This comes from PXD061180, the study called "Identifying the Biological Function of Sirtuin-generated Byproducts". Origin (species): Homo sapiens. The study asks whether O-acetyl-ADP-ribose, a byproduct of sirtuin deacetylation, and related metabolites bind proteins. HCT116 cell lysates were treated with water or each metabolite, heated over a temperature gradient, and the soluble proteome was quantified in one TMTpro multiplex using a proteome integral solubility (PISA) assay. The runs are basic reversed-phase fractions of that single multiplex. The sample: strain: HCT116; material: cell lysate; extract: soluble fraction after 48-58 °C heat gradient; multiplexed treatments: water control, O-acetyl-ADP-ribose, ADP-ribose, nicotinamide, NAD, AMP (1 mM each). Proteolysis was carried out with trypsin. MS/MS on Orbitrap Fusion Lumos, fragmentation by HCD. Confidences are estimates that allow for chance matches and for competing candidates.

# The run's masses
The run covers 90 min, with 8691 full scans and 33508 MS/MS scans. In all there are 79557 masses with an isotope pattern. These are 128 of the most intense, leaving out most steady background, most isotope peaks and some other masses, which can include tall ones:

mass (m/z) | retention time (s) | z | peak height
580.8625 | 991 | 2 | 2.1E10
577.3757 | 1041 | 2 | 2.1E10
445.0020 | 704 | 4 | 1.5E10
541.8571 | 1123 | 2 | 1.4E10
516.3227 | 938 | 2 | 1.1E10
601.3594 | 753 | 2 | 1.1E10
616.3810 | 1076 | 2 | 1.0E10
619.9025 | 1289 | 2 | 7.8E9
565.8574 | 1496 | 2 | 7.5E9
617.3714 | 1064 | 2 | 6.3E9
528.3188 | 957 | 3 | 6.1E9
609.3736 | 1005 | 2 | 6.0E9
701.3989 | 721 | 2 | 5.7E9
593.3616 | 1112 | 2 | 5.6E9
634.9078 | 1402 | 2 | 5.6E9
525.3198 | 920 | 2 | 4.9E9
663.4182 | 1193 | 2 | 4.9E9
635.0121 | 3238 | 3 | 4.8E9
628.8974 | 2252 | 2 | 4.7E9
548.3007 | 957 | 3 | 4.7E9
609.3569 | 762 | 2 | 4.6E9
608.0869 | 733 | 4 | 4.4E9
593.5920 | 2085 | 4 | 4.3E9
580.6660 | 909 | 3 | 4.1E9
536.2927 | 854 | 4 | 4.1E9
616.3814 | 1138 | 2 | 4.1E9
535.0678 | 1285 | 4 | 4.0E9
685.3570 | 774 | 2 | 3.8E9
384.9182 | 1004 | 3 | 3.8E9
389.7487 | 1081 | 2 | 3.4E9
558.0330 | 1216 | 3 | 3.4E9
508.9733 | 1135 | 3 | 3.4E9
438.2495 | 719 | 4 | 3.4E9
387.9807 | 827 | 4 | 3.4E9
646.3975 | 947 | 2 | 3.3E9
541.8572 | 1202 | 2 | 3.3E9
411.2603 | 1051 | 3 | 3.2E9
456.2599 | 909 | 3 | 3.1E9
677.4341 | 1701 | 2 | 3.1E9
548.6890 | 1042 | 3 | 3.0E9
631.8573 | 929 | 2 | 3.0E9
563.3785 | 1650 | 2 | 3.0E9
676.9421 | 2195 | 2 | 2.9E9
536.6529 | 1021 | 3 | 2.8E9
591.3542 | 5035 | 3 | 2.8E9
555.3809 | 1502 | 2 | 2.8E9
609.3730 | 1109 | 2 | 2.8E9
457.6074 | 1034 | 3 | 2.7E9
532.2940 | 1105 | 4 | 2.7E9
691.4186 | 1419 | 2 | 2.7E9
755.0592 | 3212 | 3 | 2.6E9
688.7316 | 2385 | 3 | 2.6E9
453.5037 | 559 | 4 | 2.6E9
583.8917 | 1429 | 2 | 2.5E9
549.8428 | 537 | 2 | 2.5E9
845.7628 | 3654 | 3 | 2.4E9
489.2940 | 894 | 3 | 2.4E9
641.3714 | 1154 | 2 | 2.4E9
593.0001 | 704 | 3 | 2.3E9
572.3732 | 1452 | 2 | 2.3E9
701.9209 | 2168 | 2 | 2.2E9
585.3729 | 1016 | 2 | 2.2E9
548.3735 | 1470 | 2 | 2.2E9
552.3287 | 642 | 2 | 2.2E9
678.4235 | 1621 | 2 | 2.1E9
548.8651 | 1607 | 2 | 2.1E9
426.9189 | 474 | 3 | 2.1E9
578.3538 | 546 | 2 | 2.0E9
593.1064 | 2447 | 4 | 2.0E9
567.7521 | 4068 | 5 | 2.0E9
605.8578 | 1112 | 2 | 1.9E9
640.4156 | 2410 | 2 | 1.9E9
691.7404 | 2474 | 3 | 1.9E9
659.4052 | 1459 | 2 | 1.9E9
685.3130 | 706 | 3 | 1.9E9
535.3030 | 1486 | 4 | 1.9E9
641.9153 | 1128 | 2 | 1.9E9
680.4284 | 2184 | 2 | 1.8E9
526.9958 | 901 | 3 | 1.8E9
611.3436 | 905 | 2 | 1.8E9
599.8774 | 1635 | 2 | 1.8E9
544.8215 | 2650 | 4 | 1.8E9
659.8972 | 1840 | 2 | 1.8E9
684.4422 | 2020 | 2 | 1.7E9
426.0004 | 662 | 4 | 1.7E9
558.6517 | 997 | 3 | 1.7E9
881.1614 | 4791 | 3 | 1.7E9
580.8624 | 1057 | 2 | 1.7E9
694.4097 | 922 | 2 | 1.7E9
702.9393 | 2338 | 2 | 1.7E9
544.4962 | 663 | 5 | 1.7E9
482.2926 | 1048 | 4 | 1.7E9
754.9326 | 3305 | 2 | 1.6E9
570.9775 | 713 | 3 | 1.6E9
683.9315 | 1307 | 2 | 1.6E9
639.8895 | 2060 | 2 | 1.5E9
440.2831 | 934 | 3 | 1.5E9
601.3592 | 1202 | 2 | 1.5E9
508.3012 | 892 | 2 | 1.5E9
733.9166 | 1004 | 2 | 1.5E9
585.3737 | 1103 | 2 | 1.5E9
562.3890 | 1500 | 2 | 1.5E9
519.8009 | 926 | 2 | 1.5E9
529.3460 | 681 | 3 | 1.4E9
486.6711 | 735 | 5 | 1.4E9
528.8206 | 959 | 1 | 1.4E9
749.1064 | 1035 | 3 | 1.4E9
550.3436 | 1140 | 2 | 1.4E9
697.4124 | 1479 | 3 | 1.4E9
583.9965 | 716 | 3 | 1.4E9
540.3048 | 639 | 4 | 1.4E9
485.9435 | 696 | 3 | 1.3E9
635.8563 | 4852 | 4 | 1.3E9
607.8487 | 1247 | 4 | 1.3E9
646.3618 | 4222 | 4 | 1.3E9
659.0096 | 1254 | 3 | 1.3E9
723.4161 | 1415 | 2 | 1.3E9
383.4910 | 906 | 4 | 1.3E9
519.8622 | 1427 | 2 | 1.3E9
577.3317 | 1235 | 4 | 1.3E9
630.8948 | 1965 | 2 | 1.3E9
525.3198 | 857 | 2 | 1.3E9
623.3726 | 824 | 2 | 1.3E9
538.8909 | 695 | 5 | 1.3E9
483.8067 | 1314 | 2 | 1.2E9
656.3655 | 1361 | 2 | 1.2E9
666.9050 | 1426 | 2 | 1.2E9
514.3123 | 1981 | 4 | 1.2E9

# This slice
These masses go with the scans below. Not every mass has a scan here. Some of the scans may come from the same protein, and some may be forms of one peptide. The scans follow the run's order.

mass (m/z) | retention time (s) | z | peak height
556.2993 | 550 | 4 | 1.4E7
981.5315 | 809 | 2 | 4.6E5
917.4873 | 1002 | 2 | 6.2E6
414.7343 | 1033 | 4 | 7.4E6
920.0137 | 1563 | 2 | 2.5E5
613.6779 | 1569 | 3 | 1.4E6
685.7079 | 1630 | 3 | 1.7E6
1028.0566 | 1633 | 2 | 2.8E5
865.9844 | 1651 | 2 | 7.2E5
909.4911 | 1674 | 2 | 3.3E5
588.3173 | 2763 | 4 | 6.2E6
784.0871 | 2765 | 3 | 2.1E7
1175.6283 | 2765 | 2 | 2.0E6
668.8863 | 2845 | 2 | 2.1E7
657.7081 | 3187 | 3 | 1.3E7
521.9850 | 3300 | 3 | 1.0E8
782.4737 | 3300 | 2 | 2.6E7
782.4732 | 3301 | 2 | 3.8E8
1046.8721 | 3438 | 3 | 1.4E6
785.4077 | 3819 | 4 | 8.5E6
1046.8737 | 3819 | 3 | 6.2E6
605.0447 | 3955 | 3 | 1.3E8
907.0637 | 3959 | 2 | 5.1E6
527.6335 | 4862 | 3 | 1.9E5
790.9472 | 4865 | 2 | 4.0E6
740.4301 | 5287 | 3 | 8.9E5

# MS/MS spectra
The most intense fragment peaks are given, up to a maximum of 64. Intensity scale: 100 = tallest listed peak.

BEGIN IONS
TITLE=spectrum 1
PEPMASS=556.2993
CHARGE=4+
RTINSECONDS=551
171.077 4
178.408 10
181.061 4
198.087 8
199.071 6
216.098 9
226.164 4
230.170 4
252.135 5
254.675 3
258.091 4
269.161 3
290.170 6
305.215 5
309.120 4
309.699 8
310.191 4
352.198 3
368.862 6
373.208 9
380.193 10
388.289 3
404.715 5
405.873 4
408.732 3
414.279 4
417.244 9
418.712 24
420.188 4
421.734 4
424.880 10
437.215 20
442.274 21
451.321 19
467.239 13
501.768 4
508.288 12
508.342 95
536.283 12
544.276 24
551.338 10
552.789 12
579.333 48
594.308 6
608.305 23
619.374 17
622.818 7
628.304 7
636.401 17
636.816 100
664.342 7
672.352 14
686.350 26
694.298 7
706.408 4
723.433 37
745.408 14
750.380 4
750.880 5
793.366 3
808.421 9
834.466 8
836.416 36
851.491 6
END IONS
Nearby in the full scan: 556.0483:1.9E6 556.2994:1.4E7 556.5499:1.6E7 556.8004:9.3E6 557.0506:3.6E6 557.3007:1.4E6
Fragment assignments: 451.321 y1+ +K[+304.2071], 226.164 y1++, 508.342 y2+ +G, 254.675 y2++, 636.401 y3+ +Q, 723.433 y4+ +S, 851.491 y5+ +Q, 594.308 y14+++, 442.274 b1+ +[+304.2071]-H, 579.333 b2+ +H, 290.170 b2++, 836.416 b4+ +PC[+57.0215], 418.712 b4++, 467.239 b5++ +P, 544.276 b7++ +PG, 608.305 b8++ +Q, 405.873 b8+++, 636.816 b9++ +G, 424.880 b9+++, 686.350 b10++ +V, 750.380 b11++ +Q, 619.374 y3-NH3+, 310.191 y3-NH3++, 706.408 y4-NH3+, 834.466 y5-NH3+, 417.244 y5-H2O++, 628.304 b9-NH3++, 414.279 a1+, 551.338 a2+, 808.421 a4+, 198.087 int QS-H2O, 216.098 int QS, 252.135 int PPG, 258.091 int PC[+57.0215], 380.193 int PPGQ, 437.215 int PPGQG, 536.283 int PPGQGV, 305.215 tag ion, 750.880 b11++ M+1
Call: [+304.2071]-HHPC[+57.0215]PPGQGVQSQGK[+304.2071]
Assignment confidence: 0.99

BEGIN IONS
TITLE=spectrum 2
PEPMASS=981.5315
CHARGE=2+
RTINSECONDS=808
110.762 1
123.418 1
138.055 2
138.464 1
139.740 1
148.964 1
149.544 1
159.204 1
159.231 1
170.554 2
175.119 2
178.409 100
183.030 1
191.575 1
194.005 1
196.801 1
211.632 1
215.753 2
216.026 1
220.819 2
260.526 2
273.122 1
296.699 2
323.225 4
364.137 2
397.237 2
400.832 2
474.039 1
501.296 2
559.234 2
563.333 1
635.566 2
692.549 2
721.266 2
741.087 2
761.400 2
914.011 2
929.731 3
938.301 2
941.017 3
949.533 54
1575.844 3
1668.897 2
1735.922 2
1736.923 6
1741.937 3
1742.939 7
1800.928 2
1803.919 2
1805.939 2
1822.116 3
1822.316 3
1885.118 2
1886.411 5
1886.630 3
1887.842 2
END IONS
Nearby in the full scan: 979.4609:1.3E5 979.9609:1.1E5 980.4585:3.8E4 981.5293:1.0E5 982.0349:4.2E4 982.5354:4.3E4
Fragment assignments: none made
Call: no peptide assigned

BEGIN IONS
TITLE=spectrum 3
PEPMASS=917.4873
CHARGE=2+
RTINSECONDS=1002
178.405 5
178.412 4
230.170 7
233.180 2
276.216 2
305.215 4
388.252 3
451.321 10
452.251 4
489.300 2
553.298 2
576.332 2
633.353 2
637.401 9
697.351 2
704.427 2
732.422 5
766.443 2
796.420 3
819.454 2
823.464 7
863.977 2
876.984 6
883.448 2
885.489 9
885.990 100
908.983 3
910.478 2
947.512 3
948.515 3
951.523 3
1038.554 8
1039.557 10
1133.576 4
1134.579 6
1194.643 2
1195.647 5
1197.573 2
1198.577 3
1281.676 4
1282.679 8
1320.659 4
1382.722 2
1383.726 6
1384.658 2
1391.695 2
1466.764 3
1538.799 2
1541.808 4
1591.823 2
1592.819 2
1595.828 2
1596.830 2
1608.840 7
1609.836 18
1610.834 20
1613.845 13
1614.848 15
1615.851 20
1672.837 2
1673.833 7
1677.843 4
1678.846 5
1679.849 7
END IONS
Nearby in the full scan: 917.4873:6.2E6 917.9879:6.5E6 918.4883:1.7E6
Fragment assignments: 451.321 y1+ +K[+304.2071], 637.401 y2+ +W, 766.443 y3+ +E, 823.464 y4+ +G, 951.523 y5+ +Q, 1038.554 y6+ +S, 1194.643 y8+ +GV, 1281.676 y9+ +S, 1382.722 y10+ +T, 452.251 b1+ +[+304.2071]-M[+15.9949], 553.298 b2+ +T, 697.351 b4+ +SG, 796.420 b5+ +V, 883.448 b6+ +S, 1197.573 b9+ +QGE, 489.300 b2-CH4SO+, 576.332 b3-CH4SO+, 633.353 b4-CH4SO+, 732.422 b5-CH4SO+, 819.454 b6-CH4SO+, 947.512 b7-CH4SO+, 1133.576 b9-CH4SO+, 885.489 precursor-CH4SO++, 305.215 tag ion, 948.515 b7-CH4SO+ M+1, 1134.579 b9-CH4SO+ M+1
Call: [+304.2071]-M[+15.9949]TSGVSQGEWK[+304.2071]
Assignment confidence: 0.99

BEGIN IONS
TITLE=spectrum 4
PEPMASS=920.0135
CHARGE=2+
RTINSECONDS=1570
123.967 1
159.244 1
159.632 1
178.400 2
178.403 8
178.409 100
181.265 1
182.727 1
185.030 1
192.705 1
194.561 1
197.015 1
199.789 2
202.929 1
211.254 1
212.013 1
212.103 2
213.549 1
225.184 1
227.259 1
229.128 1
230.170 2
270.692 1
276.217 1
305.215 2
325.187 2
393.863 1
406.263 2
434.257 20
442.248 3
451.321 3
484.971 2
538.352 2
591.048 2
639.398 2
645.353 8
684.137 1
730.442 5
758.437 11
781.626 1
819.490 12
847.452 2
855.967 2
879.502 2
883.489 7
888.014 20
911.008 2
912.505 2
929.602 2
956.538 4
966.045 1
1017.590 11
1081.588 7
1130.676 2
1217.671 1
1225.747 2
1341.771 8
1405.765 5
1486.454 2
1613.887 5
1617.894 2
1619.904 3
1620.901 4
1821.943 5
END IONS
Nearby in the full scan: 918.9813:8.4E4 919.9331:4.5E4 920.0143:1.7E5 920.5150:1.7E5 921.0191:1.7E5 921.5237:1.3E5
Fragment assignments: 451.321 y1+ +K[+304.2071], 538.352 y2+ +S, 639.398 y3+ +T, 883.489 y5+ +PM[+15.9949], 442.248 y5++, 1081.588 y7+ +PT, 1405.765 y10+ +PNL, 434.257 b1+ +[+304.2071]-E, 645.353 b3+ +PN, 758.437 b4+ +L, 956.538 b6+ +PT, 819.490 y5-CH4SO+, 1017.590 y7-CH4SO+, 1130.676 y8-CH4SO+, 1341.771 y10-CH4SO+, 406.263 a1+, 730.442 a4+, 888.014 precursor-CH4SO++, 911.008 precursor-H2O++, 325.187 int PNL, 305.215 tag ion
Call: [+304.2071]-EPNLPTPM[+15.9949]TSK[+304.2071]
Assignment confidence: 0.99

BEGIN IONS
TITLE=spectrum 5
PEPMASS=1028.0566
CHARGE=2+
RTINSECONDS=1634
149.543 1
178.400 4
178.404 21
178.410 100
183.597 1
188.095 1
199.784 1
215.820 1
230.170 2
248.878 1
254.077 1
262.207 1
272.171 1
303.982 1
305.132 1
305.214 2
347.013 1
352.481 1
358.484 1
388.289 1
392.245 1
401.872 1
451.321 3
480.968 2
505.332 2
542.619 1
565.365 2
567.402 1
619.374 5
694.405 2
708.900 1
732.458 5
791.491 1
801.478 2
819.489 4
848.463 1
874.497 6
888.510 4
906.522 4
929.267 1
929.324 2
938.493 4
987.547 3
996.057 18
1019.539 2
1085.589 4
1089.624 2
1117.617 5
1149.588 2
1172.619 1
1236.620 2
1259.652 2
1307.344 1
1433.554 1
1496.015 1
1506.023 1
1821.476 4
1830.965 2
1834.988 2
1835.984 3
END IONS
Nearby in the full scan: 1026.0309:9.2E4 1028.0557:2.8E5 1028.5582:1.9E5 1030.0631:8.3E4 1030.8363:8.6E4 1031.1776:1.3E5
Fragment assignments: 451.321 y1+ +K[+304.2071], 565.365 y2+ +N, 694.405 y3+ +E, 938.493 y5+ +PM[+15.9949], 1149.588 y7+ +PN, 1236.620 y8+ +S, 392.245 b1+ +[+304.2071]-S, 505.332 b2+ +L, 619.374 b3+ +N, 732.458 b4+ +L, 819.489 b5+ +S, 906.522 b6+ +S, 1117.617 b8+ +PN, 874.497 y5-CH4SO+, 1085.589 y7-CH4SO+, 1172.619 y8-CH4SO+, 1259.652 y9-CH4SO+, 801.478 b5-H2O+, 888.510 b6-H2O+, 791.491 a5+, 1089.624 a8+, 996.057 precursor-CH4SO++, 1019.539 precursor-NH3++, 305.214 tag ion
Call: [+304.2071]-SLNLSSPNPM[+15.9949]ENK[+304.2071]
Assignment confidence: 0.98

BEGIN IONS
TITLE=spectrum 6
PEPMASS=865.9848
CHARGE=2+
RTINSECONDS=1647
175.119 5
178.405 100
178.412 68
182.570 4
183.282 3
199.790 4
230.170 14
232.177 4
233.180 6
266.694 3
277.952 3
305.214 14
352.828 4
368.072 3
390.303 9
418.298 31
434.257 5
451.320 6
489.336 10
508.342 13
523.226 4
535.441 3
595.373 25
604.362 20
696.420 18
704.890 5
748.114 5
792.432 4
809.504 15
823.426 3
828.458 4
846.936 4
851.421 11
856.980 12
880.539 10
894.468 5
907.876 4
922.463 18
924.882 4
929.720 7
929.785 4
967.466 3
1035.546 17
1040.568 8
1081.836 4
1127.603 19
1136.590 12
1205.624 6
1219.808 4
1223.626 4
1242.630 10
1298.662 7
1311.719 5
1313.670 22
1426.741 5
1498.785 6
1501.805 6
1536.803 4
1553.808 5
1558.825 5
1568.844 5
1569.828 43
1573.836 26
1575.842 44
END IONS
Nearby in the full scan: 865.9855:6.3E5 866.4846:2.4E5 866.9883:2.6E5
Fragment assignments: 451.320 y1+ +K[+304.2071], 508.342 y2+ +G, 595.373 y3+ +S, 696.420 y4+ +T, 809.504 y5+ +L, 880.539 y6+ +A, 1040.568 y7+ +C[+57.0215], 1127.603 y8+ +S, 1242.630 y9+ +D, 1313.670 y10+ +A, 418.298 b1+ +[+304.2071]-I, 489.336 b2+ +A, 604.362 b3+ +D, 851.421 b5+ +SC[+57.0215], 922.463 b6+ +A, 1035.546 b7+ +L, 1136.590 b8+ +T, 1223.626 b9+ +S, 1205.624 b9-H2O+, 390.303 a1+, 823.426 a5+, 894.468 a6+, 856.980 precursor-H2O++, 305.214 tag ion
Call: [+304.2071]-IADSC[+57.0215]ALTSGK[+304.2071]
Assignment confidence: 0.99

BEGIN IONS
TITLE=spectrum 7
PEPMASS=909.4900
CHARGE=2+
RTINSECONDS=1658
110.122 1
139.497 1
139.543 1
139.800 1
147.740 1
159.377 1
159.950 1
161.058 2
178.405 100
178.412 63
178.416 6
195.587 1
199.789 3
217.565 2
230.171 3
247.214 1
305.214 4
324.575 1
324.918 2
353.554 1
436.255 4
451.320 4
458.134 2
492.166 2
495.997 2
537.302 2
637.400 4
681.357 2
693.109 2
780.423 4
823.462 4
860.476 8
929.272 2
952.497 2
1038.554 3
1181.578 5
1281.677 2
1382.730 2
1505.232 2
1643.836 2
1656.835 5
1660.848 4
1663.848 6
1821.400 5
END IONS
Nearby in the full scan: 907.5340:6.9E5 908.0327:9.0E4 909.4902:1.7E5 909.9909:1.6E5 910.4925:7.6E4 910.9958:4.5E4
Compared with scan 3, this peptide measures about 15.99 Da lighter. The peaks in common include scan 3's y1+, y2+, y4+, y6+, y9+ and y10+. Moved by the same mass: that scan's b1+ to 436.255, b2+ to 537.302, b4+ to 681.357, b5+ to 780.423, b9+ to 1181.578.
Fragment assignments: 451.320 y1+ +K[+304.2071], 637.400 y2+ +W, 823.462 y4+ +GE, 1038.554 y6+ +SQ, 1281.677 y9+ +SGV, 1382.730 y10+ +T, 436.255 b1+ +[+304.2071]-M, 537.302 b2+ +T, 681.357 b4+ +SG, 780.423 b5+ +V, 1181.578 b9+, 305.214 tag ion
Call: [+304.2071]-MTSGVSQGEWK[+304.2071]
Assignment confidence: 0.90

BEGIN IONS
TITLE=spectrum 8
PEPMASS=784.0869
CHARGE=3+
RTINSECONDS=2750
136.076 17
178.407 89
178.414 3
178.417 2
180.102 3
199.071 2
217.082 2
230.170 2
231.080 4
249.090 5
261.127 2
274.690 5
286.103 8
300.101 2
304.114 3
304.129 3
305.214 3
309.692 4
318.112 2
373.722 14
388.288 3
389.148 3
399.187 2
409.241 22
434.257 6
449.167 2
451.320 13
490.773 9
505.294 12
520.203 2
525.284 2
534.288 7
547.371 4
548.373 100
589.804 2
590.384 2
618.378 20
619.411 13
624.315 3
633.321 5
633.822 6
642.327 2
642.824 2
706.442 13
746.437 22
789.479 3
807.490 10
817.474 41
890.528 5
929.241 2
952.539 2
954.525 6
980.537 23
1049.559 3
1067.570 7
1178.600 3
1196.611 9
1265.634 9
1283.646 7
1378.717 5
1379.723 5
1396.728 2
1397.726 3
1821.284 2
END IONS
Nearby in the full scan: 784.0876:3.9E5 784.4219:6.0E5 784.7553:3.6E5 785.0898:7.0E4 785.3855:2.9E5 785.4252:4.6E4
Fragment assignments: 451.320 y1+ +K[+304.2071], 548.373 y2+ +P, 274.690 y2++, 619.411 y3+ +A, 706.442 y4+ +S, 807.490 y5+ +T, 954.525 y6+ +M[+15.9949], 434.257 b1+ +[+304.2071]-E, 505.294 b2+ +A, 618.378 b3+ +I, 746.437 b4+ +Q, 817.474 b5+ +A, 980.537 b6+ +Y, 1067.570 b7+ +S, 1196.611 b8+ +E, 1283.646 b9+ +S, 1396.728 b10+ +L, 789.479 y5-H2O+, 890.528 y6-CH4SO+, 1049.559 b7-H2O+, 1178.600 b8-H2O+, 1265.634 b9-H2O+, 1378.717 b10-H2O+, 590.384 a3+, 952.539 a6+, 199.071 int SE-H2O, 217.082 int SE, 231.080 int M[+15.9949]T-H2O, 249.090 int M[+15.9949]T, 261.127 int LM[+15.9949], 286.103 int SES-H2O, 304.114 int SES, 136.076 imm. Y, 305.214 tag ion, 1379.723 b10-H2O+ M+1, 1397.726 b10+ M+1
Call: [+304.2071]-EAIQAYSESLM[+15.9949]TSAPK[+304.2071]
Assignment confidence: 0.99

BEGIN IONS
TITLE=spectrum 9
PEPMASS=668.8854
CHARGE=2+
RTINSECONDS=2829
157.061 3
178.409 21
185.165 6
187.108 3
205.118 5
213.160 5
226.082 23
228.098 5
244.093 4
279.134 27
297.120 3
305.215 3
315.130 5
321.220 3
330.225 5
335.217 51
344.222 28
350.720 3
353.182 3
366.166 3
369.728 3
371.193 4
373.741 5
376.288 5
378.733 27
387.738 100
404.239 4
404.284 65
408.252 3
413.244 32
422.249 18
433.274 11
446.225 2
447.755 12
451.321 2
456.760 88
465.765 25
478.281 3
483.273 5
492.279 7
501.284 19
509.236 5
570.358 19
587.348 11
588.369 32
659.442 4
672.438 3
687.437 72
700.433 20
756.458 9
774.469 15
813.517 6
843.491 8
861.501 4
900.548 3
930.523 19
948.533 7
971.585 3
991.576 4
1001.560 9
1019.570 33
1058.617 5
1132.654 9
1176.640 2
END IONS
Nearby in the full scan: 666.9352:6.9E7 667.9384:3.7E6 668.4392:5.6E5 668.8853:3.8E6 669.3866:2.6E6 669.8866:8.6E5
Fragment assignments: 205.118 y2+ +VS, 404.284 b1+ +[+304.2071]-V, 588.369 b3+ +PS, 687.437 b4+ +V, 774.469 b5+ +S, 861.501 b6+ +S, 948.533 b7+ +S, 1019.570 b8+ +A, 1132.654 b9+ +L, 187.108 y2-H2O+, 570.358 b3-H2O+, 756.458 b5-H2O+, 843.491 b6-H2O+, 930.523 b7-H2O+, 1001.560 b8-H2O+, 376.288 a1+, 659.442 a4+, 991.576 a8+, 371.193 int PSVS, 305.215 tag ion
Call: [+304.2071]-VPSVSSSALVS
Assignment confidence: 0.99

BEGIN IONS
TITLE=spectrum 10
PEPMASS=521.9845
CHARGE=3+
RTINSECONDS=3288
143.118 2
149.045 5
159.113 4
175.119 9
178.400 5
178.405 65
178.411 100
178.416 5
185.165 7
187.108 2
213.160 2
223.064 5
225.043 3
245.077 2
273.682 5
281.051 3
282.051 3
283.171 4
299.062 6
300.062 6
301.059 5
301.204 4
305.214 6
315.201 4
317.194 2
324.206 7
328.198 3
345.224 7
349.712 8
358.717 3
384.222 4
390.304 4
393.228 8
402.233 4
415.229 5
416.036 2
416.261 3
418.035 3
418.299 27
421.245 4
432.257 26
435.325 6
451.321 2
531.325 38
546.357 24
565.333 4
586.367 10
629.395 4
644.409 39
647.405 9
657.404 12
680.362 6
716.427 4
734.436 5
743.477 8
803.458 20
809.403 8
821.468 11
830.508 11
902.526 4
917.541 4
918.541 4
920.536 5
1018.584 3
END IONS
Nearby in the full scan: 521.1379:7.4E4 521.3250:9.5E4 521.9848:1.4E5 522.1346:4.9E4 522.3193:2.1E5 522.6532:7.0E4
Fragment assignments: 175.119 y1+ +R, 345.224 y3+ +GL, 432.257 y4+ +S, 531.325 y5+ +V, 644.409 y6+ +L, 743.477 y7+ +V, 830.508 y8+ +S, 917.541 y9+ +S, 1018.584 y10+ +T, 418.299 b1+ +[+304.2071]-L, 546.357 b2+ +Q, 647.405 b3+ +T, 734.436 b4+ +S, 821.468 b5+ +S, 920.536 b6+ +V, 328.198 y3-NH3+, 415.229 y4-NH3+, 629.395 b3-H2O+, 716.427 b4-H2O+, 803.458 b5-H2O+, 902.526 b6-H2O+, 390.304 a1+, 159.113 int SV-CO, 185.165 int VL-CO, 187.108 int SV, 213.160 int VL, 305.214 tag ion, 918.541 y9+ M+1
Call: [+304.2071]-LQTSSVLVSGLR
Assignment confidence: 0.99
Likely co-fragmented peptide: [+304.2071]-LM[+15.9949]DEVAGIVAAR [z=3] - 317.194 y3+, 416.261 y4+, 565.333 b2+, 586.367 y6+, 657.404 y7+, 680.362 b3+, 809.403 b4+

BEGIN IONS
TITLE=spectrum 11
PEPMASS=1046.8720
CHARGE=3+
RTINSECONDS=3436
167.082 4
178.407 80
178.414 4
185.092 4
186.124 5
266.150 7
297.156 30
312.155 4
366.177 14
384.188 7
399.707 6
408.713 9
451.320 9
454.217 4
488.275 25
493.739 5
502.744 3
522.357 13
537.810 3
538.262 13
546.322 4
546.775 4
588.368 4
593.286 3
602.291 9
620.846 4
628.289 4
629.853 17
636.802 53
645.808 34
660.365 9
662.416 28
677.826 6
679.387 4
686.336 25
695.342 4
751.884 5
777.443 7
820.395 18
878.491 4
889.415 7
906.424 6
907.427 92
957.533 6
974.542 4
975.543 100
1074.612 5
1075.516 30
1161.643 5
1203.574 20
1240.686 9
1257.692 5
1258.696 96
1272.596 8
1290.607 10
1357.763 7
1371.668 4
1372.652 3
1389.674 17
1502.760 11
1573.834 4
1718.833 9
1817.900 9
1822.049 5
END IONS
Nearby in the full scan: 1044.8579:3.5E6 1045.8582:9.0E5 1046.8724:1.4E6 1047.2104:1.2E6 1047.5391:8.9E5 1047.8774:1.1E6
Fragment assignments: 451.320 y1+ +K[+304.2071], 522.357 y2+ +A, 546.322 b3+ +[+304.2071]-PGS, 660.365 b4+ +N, 820.395 b5+ +C[+57.0215], 907.427 b6+ +S, 1075.516 b8+ +PA, 1203.574 b9+ +Q, 1290.607 b10+ +S, 1389.674 b11+ +V, 1502.760 b12+ +L, 1718.833 b14+ +SE, 1817.900 b15+ +V, 662.416 y4-CH4SO+, 889.415 b6-H2O+, 1272.596 b10-H2O+, 1371.668 b11-H2O+, 1372.652 b11-NH3+, 297.156 int PAQ, 384.188 int SPAQ
Call: [+304.2071]-PGSNC[+57.0215]SPAQSVLSEVPSVPTNGM[+15.9949]AK[+304.2071]
Assignment confidence: 0.95

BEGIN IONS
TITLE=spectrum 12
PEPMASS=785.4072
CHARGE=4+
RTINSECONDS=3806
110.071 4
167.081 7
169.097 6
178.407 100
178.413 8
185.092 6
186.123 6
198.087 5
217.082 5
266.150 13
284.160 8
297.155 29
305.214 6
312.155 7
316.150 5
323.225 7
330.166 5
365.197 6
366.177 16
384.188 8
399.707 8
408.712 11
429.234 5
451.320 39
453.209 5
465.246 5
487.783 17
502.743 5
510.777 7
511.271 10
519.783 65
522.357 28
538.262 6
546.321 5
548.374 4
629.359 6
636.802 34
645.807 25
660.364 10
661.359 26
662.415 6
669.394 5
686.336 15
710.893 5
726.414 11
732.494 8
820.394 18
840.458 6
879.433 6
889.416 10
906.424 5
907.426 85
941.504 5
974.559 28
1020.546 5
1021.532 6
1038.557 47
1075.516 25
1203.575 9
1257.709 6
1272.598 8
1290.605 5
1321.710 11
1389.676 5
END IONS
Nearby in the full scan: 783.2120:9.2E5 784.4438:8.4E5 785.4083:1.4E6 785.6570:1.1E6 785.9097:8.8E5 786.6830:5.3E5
The same neutral mass as scan 11, at another charge, but 6 min later. Shared peaks include that scan's b5+, b6+, b8+, b9+, b10+, b11+, y1+ and y2+.
Fragment assignments: 451.320 y1+ +K[+304.2071], 522.357 y2+ +A, 669.394 y3+ +M[+15.9949], 726.414 y4+ +G, 840.458 y5+ +N, 941.504 y6+ +T, 1038.557 y7+ +P, 519.783 y7++, 1321.710 y10+ +PSV, 661.359 y10++, 710.893 y11++ +V, 546.321 b3+ +[+304.2071]-PGS, 660.364 b4+ +N, 820.394 b5+ +C[+57.0215], 907.426 b6+ +S, 1075.516 b8+ +PA, 1203.575 b9+ +Q, 1290.605 b10+ +S, 1389.676 b11+ +V, 662.415 y4-CH4SO+, 974.559 y7-CH4SO+, 1020.546 y7-H2O+, 1021.532 y7-NH3+, 487.783 y7-CH4SO++, 510.777 y7-H2O++, 511.271 y7-NH3++, 1257.709 y10-CH4SO+, 629.359 y10-CH4SO++, 889.416 b6-H2O+, 1272.598 b10-H2O+, 879.433 a6+, 167.081 int SP-H2O, 169.097 int PA, 185.092 int SP, 217.082 int SE, 266.150 int VPS-H2O, 284.160 int VPS, 297.155 int PAQ, 312.155 int LSE-H2O, 316.150 int SEV, 330.166 int LSE, 384.188 int SPAQ, 429.234 int VLSE, 305.214 tag ion
Call: [+304.2071]-PGSNC[+57.0215]SPAQSVLSEVPSVPTNGM[+15.9949]AK[+304.2071]
Assignment confidence: 0.99

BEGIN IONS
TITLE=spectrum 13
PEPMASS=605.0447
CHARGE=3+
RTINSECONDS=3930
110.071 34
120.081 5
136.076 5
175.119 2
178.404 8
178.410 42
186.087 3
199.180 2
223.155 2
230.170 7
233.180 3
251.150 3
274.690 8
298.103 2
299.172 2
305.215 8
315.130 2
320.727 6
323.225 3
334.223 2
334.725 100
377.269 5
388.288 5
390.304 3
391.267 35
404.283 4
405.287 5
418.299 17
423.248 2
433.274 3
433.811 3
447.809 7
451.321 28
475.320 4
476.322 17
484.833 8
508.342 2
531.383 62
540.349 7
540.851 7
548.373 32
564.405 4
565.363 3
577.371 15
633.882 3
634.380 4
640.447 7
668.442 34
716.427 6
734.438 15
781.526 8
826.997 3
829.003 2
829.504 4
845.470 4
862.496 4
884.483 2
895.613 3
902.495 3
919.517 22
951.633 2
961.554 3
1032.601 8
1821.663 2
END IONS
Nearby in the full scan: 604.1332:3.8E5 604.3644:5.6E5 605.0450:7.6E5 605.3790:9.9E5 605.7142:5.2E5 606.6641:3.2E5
Fragment assignments: 451.321 y1+ +K[+304.2071], 548.373 y2+ +P, 274.690 y2++, 734.438 y4+ +EG, 862.496 y5+ +Q, 919.517 y6+ +G, 1032.601 y7+ +L, 418.299 b1+ +[+304.2071]-I, 531.383 b2+ +L, 668.442 b3+ +H, 334.725 b3++, 781.526 b4+ +L, 391.267 b4++, 447.809 b5++ +L, 951.633 b6+ +G, 476.322 b6++, 540.349 b7++ +Q, 716.427 y4-H2O+, 845.470 y5-NH3+, 902.495 y6-NH3+, 390.304 a1+, 640.447 a3+, 186.087 int GQ, 223.155 int LH-CO, 251.150 int LH, 299.172 int LGQ, 315.130 int GQE, 110.071 imm. H, 305.215 tag ion, 540.851 b7++ M+1
Call: [+304.2071]-ILHLLGQEGPK[+304.2071]
Assignment confidence: 0.99

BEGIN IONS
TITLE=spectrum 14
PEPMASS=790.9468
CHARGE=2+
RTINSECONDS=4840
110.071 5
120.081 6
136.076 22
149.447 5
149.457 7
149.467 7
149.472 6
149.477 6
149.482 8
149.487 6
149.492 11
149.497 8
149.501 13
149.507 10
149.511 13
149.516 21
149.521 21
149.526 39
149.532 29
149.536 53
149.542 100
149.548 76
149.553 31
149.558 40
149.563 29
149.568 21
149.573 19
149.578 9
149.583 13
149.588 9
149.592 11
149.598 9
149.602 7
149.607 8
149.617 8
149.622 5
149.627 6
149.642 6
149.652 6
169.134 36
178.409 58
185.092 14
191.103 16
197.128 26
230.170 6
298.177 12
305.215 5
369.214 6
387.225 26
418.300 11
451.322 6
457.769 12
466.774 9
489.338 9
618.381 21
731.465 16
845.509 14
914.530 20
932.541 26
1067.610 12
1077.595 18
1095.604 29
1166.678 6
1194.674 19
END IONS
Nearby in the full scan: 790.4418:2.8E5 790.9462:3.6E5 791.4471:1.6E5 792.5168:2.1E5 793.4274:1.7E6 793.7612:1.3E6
Fragment assignments: 191.103 y2+ +TA, 387.225 y4+ +PV, 418.300 b1+ +[+304.2071]-L, 489.338 b2+ +A, 618.381 b3+ +E, 731.465 b4+ +L, 845.509 b5+ +N, 932.541 b6+ +S, 1095.604 b7+ +Y, 1194.674 b8+ +V, 369.214 y4-H2O+, 914.530 b6-H2O+, 1077.595 b7-H2O+, 1067.610 a7+, 1166.678 a8+, 298.177 int PVT, 136.076 imm. Y, 305.215 tag ion
Call: [+304.2071]-LAELNSYVPVTA
Assignment confidence: 0.99

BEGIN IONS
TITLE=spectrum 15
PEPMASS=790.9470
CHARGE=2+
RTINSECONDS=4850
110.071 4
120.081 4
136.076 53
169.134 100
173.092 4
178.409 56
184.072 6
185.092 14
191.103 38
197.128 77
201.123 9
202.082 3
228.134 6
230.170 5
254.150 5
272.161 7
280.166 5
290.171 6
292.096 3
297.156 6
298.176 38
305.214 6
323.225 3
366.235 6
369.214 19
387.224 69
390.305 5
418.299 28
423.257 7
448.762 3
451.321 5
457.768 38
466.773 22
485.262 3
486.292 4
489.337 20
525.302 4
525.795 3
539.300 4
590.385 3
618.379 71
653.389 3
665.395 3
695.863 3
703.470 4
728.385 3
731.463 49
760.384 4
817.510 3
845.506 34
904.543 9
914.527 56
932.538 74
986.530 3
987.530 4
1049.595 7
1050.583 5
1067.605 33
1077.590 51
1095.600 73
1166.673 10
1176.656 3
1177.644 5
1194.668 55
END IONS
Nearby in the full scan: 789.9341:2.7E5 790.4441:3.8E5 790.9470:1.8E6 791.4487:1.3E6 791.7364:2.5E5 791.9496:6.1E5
The same precursor as scan 14 and at about the same time. Shared peaks include scan 14's b3+, b4+, b5+, b6+, b7+, b8+, y2+ and y4+.
Fragment assignments: 191.103 y2+ +TA, 290.171 y3+ +V, 387.224 y4+ +P, 486.292 y5+ +V, 418.299 b1+ +[+304.2071]-L, 489.337 b2+ +A, 618.379 b3+ +E, 731.463 b4+ +L, 845.506 b5+ +N, 932.538 b6+ +S, 1095.600 b7+ +Y, 1194.668 b8+ +V, 173.092 y2-H2O+, 272.161 y3-H2O+, 369.214 y4-H2O+, 914.527 b6-H2O+, 1077.590 b7-H2O+, 1176.656 b8-H2O+, 1177.644 b8-NH3+, 390.305 a1+, 590.385 a3+, 703.470 a4+, 817.510 a5+, 904.543 a6+, 1067.605 a7+, 1166.673 a8+, 169.134 int VP-CO, 184.072 int NS-H2O, 197.128 int VP, 201.123 int VT, 202.082 int NS, 228.134 int LN, 280.166 int PVT-H2O, 298.176 int PVT, 136.076 imm. Y, 305.214 tag ion
Call: [+304.2071]-LAELNSYVPVTA
Assignment confidence: 0.99

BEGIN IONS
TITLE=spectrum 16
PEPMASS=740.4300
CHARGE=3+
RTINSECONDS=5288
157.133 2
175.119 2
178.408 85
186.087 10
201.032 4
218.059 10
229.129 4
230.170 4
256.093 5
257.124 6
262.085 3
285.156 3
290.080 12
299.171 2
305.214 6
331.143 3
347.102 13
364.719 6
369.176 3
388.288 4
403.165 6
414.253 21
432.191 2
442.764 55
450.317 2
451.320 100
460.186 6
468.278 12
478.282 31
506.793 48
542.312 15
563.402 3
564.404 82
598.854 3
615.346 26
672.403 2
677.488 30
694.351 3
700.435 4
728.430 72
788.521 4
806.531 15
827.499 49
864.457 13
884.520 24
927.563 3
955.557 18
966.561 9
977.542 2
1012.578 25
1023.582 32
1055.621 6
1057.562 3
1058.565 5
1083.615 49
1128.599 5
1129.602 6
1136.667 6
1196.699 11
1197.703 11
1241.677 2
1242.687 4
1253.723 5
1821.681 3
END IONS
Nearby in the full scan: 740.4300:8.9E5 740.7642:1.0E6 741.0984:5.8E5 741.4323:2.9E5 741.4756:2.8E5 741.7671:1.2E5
Fragment assignments: 451.320 y1+ +K[+304.2071], 564.404 y2+ +L, 677.488 y3+ +L, 806.531 y4+ +E, 966.561 y5+ +C[+57.0215], 1023.582 y6+ +G, 1136.667 y7+ +I, 468.278 b1+ +[+304.2071]-Y, 615.346 b2+ +F, 728.430 b3+ +L, 827.499 b4+ +V, 884.520 b5+ +G, 955.557 b6+ +A, 1012.578 b7+ +G, 1083.615 b8+ +A, 1196.699 b9+ +I, 1253.723 b10+ +G, 788.521 y4-H2O+, 700.435 a3+, 927.563 a6+, 1055.621 a8+, 186.087 int GAG, 218.059 int GC[+57.0215], 257.124 int GAGA, 262.085 int C[+57.0215]E-CO, 285.156 int VGAG, 290.080 int C[+57.0215]E, 299.171 int GAIG, 331.143 int IGC[+57.0215], 347.102 int GC[+57.0215]E, 403.165 int C[+57.0215]EL, 460.186 int IGC[+57.0215]E, 305.214 tag ion, 1197.703 b9+ M+1
Call: [+304.2071]-YFLVGAGAIGC[+57.0215]ELLK[+304.2071]
Assignment confidence: 0.99

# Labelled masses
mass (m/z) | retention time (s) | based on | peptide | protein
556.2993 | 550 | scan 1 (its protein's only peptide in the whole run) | [+304.2071]-HHPC[+57.0215]PPGQGVQSQGK[+304.2071] | TNFRSF18 (rests on one peptide)
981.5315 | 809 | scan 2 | unlabelled | -
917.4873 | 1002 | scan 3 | [+304.2071]-M[+15.9949]TSGVSQGEWK[+304.2071] | TNRC6B
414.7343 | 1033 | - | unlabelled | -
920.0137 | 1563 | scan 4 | [+304.2071]-EPNLPTPM[+15.9949]TSK[+304.2071] | TNRC6B
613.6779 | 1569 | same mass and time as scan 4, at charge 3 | [+304.2071]-EPNLPTPM[+15.9949]TSK[+304.2071] | TNRC6B
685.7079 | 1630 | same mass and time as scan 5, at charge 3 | [+304.2071]-SLNLSSPNPM[+15.9949]ENK[+304.2071] | TNRC6B
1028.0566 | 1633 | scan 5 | [+304.2071]-SLNLSSPNPM[+15.9949]ENK[+304.2071] | TNRC6B
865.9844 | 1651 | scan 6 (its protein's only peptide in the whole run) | [+304.2071]-IADSC[+57.0215]ALTSGK[+304.2071] | FOXJ2 (rests on one peptide)
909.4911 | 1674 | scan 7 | [+304.2071]-MTSGVSQGEWK[+304.2071] | TNRC6B
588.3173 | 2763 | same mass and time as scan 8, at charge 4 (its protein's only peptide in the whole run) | [+304.2071]-EAIQAYSESLM[+15.9949]TSAPK[+304.2071] | SCARB1 (or a close relative) (rests on one peptide)
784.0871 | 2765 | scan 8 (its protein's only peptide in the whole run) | [+304.2071]-EAIQAYSESLM[+15.9949]TSAPK[+304.2071] | SCARB1 (or a close relative) (rests on one peptide)
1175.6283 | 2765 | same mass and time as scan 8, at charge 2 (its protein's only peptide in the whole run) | [+304.2071]-EAIQAYSESLM[+15.9949]TSAPK[+304.2071] | SCARB1 (or a close relative) (rests on one peptide)
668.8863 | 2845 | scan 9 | [+304.2071]-VPSVSSSALVS | COPG1
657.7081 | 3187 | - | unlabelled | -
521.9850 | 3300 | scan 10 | [+304.2071]-LQTSSVLVSGLR | UBA1
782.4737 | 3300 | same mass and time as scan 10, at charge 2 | [+304.2071]-LQTSSVLVSGLR | UBA1
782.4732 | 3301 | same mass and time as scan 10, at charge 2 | [+304.2071]-LQTSSVLVSGLR | UBA1
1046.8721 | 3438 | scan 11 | [+304.2071]-PGSNC[+57.0215]SPAQSVLSEVPSVPTNGM[+15.9949]AK[+304.2071] | UBA1
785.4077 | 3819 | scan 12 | [+304.2071]-PGSNC[+57.0215]SPAQSVLSEVPSVPTNGM[+15.9949]AK[+304.2071] | UBA1
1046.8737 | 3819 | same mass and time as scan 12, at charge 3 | [+304.2071]-PGSNC[+57.0215]SPAQSVLSEVPSVPTNGM[+15.9949]AK[+304.2071] | UBA1
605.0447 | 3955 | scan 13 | [+304.2071]-ILHLLGQEGPK[+304.2071] | COPG1
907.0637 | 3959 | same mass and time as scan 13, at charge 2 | [+304.2071]-ILHLLGQEGPK[+304.2071] | COPG1
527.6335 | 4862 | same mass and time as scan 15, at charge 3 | [+304.2071]-LAELNSYVPVTA | UBA1
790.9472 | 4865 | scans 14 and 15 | [+304.2071]-LAELNSYVPVTA | UBA1
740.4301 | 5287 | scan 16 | [+304.2071]-YFLVGAGAIGC[+57.0215]ELLK[+304.2071] | UBA1

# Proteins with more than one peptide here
- Scans 3, 4, 5 and 7: 3 peptides of Trinucleotide repeat-containing gene 6B protein (TNRC6B, Q9UPQ9). These scans cover residues 380-392, 502-512 and 922-932 of its 1833 residues.
- Scans 9 and 13: 2 peptides of Coatomer subunit gamma-1 (COPG1, Q9Y678). These scans cover residues 152-162 and 455-465 of its 874 residues.
- Scans 10, 11, 12, 14, 15 and 16: 4 peptides of Ubiquitin-like modifier-activating enzyme 1 (UBA1, P22314). These scans cover residues 19-43, 70-81, 135-146 and 471-485 of its 1058 residues.